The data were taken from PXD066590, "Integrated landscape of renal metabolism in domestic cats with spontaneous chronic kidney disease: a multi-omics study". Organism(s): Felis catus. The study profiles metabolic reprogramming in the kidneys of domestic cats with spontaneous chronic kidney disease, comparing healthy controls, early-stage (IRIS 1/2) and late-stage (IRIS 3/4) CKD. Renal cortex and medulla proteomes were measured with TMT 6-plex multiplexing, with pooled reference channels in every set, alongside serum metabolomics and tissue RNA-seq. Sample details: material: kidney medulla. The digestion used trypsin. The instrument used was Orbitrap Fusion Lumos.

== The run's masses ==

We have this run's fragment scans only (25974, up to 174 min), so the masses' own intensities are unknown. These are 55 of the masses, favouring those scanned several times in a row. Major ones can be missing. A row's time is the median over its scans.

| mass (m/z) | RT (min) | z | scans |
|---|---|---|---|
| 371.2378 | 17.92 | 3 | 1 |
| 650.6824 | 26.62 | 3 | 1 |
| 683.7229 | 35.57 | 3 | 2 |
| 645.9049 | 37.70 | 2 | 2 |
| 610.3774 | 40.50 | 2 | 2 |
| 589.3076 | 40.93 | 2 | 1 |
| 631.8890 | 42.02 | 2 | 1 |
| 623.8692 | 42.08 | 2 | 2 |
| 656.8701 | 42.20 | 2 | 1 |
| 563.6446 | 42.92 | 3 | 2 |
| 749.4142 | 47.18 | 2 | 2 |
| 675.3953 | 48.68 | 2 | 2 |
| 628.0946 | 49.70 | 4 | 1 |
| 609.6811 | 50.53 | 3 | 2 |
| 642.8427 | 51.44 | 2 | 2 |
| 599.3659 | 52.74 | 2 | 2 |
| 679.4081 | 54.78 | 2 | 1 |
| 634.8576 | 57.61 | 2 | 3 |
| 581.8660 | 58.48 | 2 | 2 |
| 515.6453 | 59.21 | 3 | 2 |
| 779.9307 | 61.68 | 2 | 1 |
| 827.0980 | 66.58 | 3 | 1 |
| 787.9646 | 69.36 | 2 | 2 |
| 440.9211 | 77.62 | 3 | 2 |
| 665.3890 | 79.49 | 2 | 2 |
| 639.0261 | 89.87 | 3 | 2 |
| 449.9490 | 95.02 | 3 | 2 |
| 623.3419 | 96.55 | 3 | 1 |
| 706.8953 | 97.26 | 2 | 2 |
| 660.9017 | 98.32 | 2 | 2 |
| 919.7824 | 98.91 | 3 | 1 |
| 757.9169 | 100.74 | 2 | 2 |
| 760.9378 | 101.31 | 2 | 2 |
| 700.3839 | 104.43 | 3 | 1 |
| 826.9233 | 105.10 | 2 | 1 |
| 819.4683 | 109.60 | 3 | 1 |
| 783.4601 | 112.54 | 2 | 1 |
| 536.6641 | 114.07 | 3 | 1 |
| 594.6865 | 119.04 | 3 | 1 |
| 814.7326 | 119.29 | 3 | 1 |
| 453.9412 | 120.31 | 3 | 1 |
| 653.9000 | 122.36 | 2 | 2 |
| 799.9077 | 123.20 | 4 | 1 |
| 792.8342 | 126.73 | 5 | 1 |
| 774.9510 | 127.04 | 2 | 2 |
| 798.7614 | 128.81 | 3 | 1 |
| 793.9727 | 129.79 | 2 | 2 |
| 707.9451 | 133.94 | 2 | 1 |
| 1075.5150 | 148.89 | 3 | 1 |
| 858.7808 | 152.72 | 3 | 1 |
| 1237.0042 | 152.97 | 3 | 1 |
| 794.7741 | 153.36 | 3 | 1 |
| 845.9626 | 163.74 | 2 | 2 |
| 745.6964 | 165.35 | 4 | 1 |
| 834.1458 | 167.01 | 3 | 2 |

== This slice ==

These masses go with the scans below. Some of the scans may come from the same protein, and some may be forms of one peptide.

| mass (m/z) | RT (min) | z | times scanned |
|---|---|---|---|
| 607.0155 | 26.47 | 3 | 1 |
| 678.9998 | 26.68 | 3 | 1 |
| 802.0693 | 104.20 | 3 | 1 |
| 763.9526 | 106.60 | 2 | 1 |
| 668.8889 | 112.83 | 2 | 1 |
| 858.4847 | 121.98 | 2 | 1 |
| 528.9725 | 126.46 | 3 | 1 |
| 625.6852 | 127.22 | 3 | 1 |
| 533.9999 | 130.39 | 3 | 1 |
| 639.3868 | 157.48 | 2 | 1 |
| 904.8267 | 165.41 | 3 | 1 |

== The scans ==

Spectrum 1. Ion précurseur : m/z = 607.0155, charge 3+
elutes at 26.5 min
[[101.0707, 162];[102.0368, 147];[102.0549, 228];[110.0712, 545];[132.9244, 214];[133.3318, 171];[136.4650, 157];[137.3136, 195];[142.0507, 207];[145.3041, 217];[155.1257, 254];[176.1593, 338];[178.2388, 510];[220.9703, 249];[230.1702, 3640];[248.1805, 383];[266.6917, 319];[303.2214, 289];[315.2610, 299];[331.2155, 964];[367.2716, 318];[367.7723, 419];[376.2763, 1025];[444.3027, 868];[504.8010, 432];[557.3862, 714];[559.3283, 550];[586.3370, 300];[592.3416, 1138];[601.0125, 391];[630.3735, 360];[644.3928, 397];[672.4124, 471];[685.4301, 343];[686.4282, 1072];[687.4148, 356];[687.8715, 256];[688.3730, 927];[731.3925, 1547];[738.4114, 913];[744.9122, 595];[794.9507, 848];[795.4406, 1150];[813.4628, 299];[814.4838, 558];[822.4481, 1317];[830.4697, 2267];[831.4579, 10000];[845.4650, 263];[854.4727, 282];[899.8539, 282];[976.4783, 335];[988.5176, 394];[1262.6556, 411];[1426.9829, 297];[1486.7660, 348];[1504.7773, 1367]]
Peak annotations: 101.0707 imm. Q | 102.0549 imm. E | 230.1702 cleaved tag | 266.6917 y_2++ | 303.2214 a_1+ | 331.2155 b_1+ | 376.2763 y_1+ | 444.3027 b_2+ | 557.3862 b_3+ | 601.0125 prec-H2O+++ | 644.3928 y_3-NH3+ | 686.4282 b_4+ | 688.3730 y_9++ | 744.9122 y_10++ | 814.4838 b_5+ | 988.5176 y_6-NH3+ | 1262.6556 y_8+
Assignment: (+229.16)-TLIEQTNEERK(+229.16)
Match confidence: 99%

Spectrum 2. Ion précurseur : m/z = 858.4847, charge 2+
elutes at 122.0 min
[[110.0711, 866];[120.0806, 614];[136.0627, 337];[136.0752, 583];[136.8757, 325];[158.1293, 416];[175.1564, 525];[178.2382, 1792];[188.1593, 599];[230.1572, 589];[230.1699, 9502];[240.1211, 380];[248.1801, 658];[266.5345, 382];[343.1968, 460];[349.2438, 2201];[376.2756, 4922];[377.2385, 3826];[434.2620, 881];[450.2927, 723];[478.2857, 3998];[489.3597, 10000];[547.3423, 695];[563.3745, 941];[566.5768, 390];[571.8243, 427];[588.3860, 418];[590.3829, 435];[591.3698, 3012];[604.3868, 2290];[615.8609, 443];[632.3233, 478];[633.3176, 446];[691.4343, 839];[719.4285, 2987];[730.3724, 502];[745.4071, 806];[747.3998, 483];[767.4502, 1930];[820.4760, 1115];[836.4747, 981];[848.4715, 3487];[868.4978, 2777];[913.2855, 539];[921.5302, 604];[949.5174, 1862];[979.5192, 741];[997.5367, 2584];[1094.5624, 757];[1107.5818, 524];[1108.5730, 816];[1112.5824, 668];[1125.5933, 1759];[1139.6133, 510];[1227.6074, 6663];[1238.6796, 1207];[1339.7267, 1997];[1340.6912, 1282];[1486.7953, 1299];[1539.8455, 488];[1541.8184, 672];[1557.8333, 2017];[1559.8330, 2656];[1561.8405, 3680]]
Peak annotations: 120.0806 imm. F | 136.0752 imm. Y | 230.1699 cleaved tag | 343.1968 TLQ internal | 349.2438 a_1+ | 376.2756 y_1+ | 377.2385 b_1+ | 450.2927 a_2+ | 478.2857 b_2+ | 489.3597 y_2+ | 563.3745 a_3+ | 591.3698 b_3+ | 604.3868 y_3+ | 691.4343 a_4+ | 719.4285 b_4+ | 767.4502 y_4+ | 820.4760 a_5+ | 848.4715 b_5+ | 868.4978 y_5+ | 949.5174 b_6+ | 997.5367 y_6+ | 1094.5624 b_7-H2O+ | 1107.5818 y_7-H2O+ | 1108.5730 y_7-NH3+ | 1112.5824 b_7+ | 1125.5933 y_7+ | 1227.6074 b_8+ | 1238.6796 y_8+ | 1339.7267 y_9+ | 1340.6912 b_9+
Assignment: (+229.16)-FTLQETYDLK(+229.16)
Match confidence: 99%

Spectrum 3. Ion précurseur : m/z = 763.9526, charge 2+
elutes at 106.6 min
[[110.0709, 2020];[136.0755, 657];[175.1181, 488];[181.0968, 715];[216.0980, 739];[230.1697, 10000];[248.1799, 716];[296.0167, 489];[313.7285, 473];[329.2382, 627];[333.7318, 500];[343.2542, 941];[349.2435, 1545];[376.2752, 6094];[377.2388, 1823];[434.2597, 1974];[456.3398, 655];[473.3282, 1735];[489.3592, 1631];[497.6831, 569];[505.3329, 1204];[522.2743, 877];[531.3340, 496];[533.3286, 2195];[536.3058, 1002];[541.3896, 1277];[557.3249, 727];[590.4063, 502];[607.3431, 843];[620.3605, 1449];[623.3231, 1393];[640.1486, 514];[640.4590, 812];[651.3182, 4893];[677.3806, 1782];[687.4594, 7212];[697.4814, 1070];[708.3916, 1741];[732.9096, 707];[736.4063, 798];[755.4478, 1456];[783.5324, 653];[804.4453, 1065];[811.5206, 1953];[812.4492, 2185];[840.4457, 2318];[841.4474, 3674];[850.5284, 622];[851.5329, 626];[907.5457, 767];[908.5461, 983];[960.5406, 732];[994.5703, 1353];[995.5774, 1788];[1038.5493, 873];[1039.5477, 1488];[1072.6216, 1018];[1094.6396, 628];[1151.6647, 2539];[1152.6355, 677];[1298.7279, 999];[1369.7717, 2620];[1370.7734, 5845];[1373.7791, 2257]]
Peak annotations: 136.0755 imm. Y | 230.1697 cleaved tag | 349.2435 a_1+ | 376.2752 y_1+ | 377.2388 b_1+ | 434.2597 b_2+ | 489.3592 y_2+ | 505.3329 a_3+ | 533.3286 b_3+ | 590.4063 y_3+ | 620.3605 b_4+ | 677.3806 b_5+ | 687.4594 y_4+ | 812.4492 a_6+ | 840.4457 b_6+ | 850.5284 y_5+ | 851.5329 y_5+ isotope | 907.5457 y_6+ | 994.5703 y_7+ | 1038.5493 b_8+
Assignment: (+229.16)-FGVSGYPTIK(+229.16)
Match confidence: 99%

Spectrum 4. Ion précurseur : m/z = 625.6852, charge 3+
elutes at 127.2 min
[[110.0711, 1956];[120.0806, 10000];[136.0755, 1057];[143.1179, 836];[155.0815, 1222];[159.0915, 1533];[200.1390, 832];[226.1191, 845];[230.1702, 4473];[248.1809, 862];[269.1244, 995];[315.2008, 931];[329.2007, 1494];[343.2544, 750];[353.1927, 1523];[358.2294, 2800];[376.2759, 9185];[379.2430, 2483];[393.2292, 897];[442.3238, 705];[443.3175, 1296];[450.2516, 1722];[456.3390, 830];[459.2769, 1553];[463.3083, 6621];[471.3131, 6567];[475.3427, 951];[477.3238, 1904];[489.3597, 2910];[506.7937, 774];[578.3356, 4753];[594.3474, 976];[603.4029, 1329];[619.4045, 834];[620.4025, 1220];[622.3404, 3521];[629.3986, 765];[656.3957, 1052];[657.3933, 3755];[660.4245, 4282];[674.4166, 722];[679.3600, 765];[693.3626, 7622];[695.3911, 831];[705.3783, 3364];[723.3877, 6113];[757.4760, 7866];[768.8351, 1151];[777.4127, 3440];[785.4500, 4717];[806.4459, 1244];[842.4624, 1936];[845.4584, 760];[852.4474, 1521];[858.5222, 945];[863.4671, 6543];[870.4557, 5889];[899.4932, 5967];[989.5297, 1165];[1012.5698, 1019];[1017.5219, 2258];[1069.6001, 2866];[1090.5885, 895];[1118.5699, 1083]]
Peak annotations: 159.0915 imm. W | 230.1702 cleaved tag | 358.2294 b_1+ | 376.2759 y_1+ | 443.3175 a_2+ | 463.3083 y_2+ | 471.3131 b_2+ | 578.3356 y_3+ | 629.3986 a_3+ | 657.3933 b_3+ | 693.3626 y_4+ | 785.4500 b_4+ | 806.4459 y_5+ | 845.4584 y_6-H2O+ | 863.4671 y_6+ | 899.4932 b_5+ | 1012.5698 b_6+ | 1069.6001 b_7+ | 1090.5885 y_8+
Assignment: (+229.16)-QIWQNLGLDDSK(+229.16)
Match confidence: 99%

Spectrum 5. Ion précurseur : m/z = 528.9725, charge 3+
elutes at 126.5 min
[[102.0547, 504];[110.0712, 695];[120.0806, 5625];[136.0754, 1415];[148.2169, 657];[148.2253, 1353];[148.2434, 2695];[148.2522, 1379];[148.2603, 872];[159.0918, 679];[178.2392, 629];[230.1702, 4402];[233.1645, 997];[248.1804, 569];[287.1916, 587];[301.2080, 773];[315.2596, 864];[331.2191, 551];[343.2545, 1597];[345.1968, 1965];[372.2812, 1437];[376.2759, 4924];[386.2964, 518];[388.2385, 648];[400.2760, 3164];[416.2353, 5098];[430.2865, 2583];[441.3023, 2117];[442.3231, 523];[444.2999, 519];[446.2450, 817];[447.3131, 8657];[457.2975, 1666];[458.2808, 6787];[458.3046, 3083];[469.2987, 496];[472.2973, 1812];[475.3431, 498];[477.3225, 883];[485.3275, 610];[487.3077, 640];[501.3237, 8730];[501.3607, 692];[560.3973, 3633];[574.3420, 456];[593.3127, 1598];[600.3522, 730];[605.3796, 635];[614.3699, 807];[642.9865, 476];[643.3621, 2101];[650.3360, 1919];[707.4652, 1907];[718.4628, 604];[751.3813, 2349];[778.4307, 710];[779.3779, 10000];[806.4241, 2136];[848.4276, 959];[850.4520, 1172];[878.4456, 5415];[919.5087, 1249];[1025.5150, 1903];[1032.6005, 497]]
Peak annotations: 102.0547 imm. E | 120.0806 imm. F | 230.1702 cleaved tag | 376.2759 y_1+ | 430.2865 y_2-NH3+ | 446.2450 b_2+ | 447.3131 y_2+ | 560.3973 y_3+ | 593.3127 b_3+ | 650.3360 b_4+ | 707.4652 y_4+ | 751.3813 a_5+ | 779.3779 b_5+ | 850.4520 a_6+ | 878.4456 b_6+ | 1025.5150 b_7+
Assignment: (+229.16)-SEFGEVFLAK(+229.16)
Match confidence: 99%

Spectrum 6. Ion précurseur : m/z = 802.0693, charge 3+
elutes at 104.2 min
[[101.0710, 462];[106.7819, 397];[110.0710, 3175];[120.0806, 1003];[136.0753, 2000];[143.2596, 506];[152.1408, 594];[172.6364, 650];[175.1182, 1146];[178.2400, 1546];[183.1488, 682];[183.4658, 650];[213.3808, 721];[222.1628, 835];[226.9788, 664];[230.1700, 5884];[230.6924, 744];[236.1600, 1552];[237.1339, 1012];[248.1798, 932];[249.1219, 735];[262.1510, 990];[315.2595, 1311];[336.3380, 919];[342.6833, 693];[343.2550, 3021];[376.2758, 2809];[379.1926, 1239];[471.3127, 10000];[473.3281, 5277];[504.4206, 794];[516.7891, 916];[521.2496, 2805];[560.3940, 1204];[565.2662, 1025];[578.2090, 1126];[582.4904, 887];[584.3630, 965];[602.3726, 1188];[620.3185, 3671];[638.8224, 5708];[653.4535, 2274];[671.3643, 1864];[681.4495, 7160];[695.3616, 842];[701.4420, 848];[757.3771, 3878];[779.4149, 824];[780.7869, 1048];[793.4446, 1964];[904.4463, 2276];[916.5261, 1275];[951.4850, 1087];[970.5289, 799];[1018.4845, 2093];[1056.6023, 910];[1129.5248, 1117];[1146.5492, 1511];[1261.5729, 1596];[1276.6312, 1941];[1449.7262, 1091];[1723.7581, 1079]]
Peak annotations: 101.0710 imm. Q | 110.0710 imm. H | 120.0806 imm. F | 136.0753 imm. Y | 175.1182 y_1+ | 230.1700 cleaved tag | 237.1339 HV internal | 262.1510 y_2+ | 315.2595 a_1+ | 343.2550 b_1+ | 379.1926 y_6++ | 471.3127 b_2+ | 521.2496 y_4+ | 565.2662 y_9-NH3++ | 578.2090 PSYDD internal | 620.3185 y_5+ | 653.4535 a_4+ | 681.4495 b_4+ | 757.3771 y_6+ | 904.4463 y_7+ | 1018.4845 y_8+ | 1129.5248 y_9-NH3+ | 1146.5492 y_9+ | 1261.5729 y_10+ | 1723.7581 y_14+
Assignment: (+229.16)-IQPLPSYDDQNFHVC(+57.02)VSR
Match confidence: 99%

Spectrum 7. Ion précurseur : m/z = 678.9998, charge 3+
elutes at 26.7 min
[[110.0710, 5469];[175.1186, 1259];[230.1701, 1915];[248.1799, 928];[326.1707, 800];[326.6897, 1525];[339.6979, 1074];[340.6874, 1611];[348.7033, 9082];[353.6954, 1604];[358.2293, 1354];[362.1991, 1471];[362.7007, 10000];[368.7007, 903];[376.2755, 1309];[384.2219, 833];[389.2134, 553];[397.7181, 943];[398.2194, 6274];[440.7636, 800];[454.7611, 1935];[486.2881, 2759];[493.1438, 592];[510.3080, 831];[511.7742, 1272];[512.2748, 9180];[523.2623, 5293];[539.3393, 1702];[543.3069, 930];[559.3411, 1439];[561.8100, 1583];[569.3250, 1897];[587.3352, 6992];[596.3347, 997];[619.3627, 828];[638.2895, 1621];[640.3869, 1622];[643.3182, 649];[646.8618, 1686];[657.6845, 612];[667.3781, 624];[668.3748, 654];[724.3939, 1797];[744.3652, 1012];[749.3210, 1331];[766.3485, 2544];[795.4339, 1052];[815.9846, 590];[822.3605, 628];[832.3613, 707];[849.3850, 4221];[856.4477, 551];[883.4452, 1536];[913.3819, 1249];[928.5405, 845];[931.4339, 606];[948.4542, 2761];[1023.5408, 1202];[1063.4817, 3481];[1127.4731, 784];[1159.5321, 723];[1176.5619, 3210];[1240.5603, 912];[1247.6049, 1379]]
Peak annotations: 110.0710 imm. H | 175.1186 y_1+ | 230.1701 cleaved tag | 353.6954 b_4-H2O++ | 358.2293 b_1+ | 362.7007 b_4++ | 389.2134 b_5-H2O++ | 398.2194 b_5++ | 454.7611 b_6++ | 486.2881 b_2+ | 512.2748 b_7++ | 523.2623 y_4+ | 559.3411 a_3+ | 561.8100 b_8++ | 569.3250 b_3-H2O+ | 587.3352 b_3+ | 638.2895 y_5+ | 724.3939 b_4+ | 749.3210 y_6-NH3+ | 766.3485 y_6+ | 795.4339 b_5+ | 849.3850 y_7-CH4SO+ | 913.3819 y_7+ | 948.4542 y_8-CH4SO+ | 1023.5408 b_7+ | 1063.4817 y_9-CH4SO+ | 1127.4731 y_9+ | 1176.5619 y_10-CH4SO+ | 1240.5603 y_10+ | 1247.6049 y_11-CH4SO+
Assignment: (+229.16)-QQTHALDVM(+15.99)QDSFNR
Match confidence: 99%

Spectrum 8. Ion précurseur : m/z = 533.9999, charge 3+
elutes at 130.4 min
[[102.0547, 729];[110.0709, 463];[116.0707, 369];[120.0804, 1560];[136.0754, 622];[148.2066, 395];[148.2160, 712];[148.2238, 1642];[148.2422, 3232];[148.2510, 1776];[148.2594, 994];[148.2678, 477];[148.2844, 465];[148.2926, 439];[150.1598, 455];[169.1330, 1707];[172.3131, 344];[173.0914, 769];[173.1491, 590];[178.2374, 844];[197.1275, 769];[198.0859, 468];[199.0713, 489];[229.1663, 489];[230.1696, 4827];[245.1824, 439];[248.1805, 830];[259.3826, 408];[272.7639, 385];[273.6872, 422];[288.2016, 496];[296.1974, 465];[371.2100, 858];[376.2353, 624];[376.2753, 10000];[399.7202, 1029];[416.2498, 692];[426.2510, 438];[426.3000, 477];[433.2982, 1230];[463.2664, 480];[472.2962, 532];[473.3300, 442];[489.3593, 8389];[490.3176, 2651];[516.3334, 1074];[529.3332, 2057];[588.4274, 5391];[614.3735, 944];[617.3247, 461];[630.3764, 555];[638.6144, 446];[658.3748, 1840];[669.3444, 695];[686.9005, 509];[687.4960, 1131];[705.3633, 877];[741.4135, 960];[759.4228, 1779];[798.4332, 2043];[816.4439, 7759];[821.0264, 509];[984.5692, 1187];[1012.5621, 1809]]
Peak annotations: 102.0547 imm. E | 169.1330 PV-CO internal | 197.1275 PV internal | 230.1696 cleaved tag | 245.1824 y_2++ | 296.1974 PVV internal | 376.2753 y_1+ | 416.2498 b_1+ | 489.3593 y_2+ | 529.3332 b_2+ | 588.4274 y_3+ | 630.3764 a_3+ | 658.3748 b_3+ | 687.4960 y_4+ | 741.4135 b_4-H2O+ | 759.4228 b_4+ | 798.4332 b_5-H2O+ | 816.4439 b_5+ | 984.5692 a_7+ | 1012.5621 b_7+
Assignment: (+229.16)-WIETGPVVLK(+229.16)
Match confidence: 99%

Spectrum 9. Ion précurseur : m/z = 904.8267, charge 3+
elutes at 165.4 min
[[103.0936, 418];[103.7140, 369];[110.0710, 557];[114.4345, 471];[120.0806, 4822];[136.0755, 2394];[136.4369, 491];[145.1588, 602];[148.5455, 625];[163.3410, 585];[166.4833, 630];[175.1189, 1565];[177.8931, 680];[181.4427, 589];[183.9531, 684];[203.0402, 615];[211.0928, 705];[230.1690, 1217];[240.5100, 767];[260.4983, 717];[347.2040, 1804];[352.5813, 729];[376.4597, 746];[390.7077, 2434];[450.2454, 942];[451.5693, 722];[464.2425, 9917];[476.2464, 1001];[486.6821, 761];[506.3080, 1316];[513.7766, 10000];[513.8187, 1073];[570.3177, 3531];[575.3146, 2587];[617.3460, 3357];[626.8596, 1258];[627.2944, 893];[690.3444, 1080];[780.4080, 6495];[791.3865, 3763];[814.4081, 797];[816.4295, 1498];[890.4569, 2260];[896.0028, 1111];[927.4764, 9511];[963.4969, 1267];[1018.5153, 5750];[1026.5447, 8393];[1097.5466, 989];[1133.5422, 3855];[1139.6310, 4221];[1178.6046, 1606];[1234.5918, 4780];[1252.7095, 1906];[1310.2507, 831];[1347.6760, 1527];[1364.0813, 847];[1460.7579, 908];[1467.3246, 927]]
Peak annotations: 120.0806 imm. F | 136.0755 imm. Y | 175.1189 y_1+ | 230.1690 cleaved tag | 347.2040 y_3+ | 476.2464 y_4+ | 575.3146 y_5+ | 617.3460 b_4+ | 690.3444 y_6+ | 780.4080 b_5+ | 791.3865 y_7+ | 890.4569 y_8+ | 927.4764 b_6+ | 1018.5153 y_10+ | 1026.5447 b_7+ | 1133.5422 y_11+ | 1139.6310 b_8+ | 1234.5918 y_12+ | 1252.7095 b_9+ | 1347.6760 y_13+ | 1460.7579 y_14+
Assignment: (+229.16)-TASQYFVLLLLTDGAVTDVEATR
Match confidence: 99%

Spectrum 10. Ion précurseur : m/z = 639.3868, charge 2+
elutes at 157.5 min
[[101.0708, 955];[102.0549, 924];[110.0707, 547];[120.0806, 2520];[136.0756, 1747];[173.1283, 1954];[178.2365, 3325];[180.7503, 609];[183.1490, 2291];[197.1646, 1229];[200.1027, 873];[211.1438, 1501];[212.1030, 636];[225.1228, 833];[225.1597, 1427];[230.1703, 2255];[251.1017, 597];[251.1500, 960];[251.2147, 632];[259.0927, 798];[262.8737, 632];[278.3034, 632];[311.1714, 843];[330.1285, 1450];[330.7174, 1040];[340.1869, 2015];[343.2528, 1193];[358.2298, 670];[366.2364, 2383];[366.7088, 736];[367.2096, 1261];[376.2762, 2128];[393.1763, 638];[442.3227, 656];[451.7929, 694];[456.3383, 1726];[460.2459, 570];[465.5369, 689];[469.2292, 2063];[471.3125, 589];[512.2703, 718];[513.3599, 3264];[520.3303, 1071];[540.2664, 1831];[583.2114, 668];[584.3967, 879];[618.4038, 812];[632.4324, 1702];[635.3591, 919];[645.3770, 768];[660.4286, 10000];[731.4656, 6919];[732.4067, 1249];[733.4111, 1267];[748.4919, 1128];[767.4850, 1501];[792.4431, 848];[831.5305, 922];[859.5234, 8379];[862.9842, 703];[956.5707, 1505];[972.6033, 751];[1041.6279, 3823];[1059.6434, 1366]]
Peak annotations: 101.0708 imm. Q | 120.0806 imm. F | 230.1703 cleaved tag | 343.2528 b_1+ | 456.3383 b_2+ | 513.3599 b_3+ | 632.4324 a_4+ | 660.4286 b_4+ | 731.4656 b_5+ | 831.5305 a_6+ | 859.5234 b_6+ | 972.6033 b_7+ | 1041.6279 b_8-H2O+ | 1059.6434 b_8+
Assignment: (+229.16)-LIGFAQLSIS
Match confidence: 99%

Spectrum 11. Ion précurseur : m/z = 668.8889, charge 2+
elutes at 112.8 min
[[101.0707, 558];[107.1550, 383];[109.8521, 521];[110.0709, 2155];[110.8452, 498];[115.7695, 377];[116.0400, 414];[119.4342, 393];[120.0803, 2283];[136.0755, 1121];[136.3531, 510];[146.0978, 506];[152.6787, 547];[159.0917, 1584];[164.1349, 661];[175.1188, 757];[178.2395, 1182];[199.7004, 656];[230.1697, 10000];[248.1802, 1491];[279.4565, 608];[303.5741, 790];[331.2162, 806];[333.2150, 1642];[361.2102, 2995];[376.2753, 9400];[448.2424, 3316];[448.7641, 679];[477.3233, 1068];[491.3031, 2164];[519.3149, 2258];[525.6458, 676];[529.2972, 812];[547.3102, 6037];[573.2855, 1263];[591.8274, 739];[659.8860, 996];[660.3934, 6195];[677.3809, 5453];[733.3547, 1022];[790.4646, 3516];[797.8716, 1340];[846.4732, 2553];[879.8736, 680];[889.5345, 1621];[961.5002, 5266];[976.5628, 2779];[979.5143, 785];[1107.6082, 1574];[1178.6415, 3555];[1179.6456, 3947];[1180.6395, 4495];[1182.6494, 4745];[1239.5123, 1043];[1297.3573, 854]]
Peak annotations: 159.0917 imm. W | 230.1697 cleaved tag | 333.2150 a_1+ | 361.2102 b_1+ | 376.2753 y_1+ | 448.2424 b_2+ | 491.3031 y_2+ | 519.3149 a_3+ | 529.2972 b_3-H2O+ | 547.3102 b_3+ | 659.8860 prec-H2O++ | 660.3934 b_4+ | 677.3809 y_3+ | 790.4646 y_4+ | 846.4732 b_5+ | 889.5345 y_5+ | 961.5002 b_6+ | 976.5628 y_6+
Assignment: (+229.16)-MSVIWDK(+229.16)
Match confidence: 99%

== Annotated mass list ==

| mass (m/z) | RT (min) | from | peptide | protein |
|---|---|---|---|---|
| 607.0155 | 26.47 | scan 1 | (+229.16)-TLIEQTNEERK(+229.16) | CLU |
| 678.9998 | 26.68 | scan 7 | (+229.16)-QQTHALDVM(+15.99)QDSFNR | CLU |
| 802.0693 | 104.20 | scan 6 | (+229.16)-IQPLPSYDDQNFHVC(+57.02)VSR | HYKK |
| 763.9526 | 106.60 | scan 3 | (+229.16)-FGVSGYPTIK(+229.16) | PDIA4 |
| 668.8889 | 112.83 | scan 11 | (+229.16)-MSVIWDK(+229.16) | DPYSL2 |
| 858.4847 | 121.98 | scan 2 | (+229.16)-FTLQETYDLK(+229.16) | SERPINB10 |
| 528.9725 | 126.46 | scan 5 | (+229.16)-SEFGEVFLAK(+229.16) | PTK7 |
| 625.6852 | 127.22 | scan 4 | (+229.16)-QIWQNLGLDDSK(+229.16) | AARS1 |
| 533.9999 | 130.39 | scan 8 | (+229.16)-WIETGPVVLK(+229.16) | PTK7 |
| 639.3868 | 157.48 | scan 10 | (+229.16)-LIGFAQLSIS | OXSR1 |
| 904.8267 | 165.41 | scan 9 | (+229.16)-TASQYFVLLLLTDGAVTDVEATR | CPNE1 |

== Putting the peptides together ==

- Scans 1 and 7: 2 peptides of Clusterin (CLU, A0ABI7ZKA1). These scans cover residues 68-78 and 178-192 of its 458 residues.
- Scans 5 and 8: 2 peptides of Protein tyrosine kinase 7 (inactive) (PTK7, A0ABI8AJ83). These scans cover residues 123-132 and 805-814 of its 1070 residues.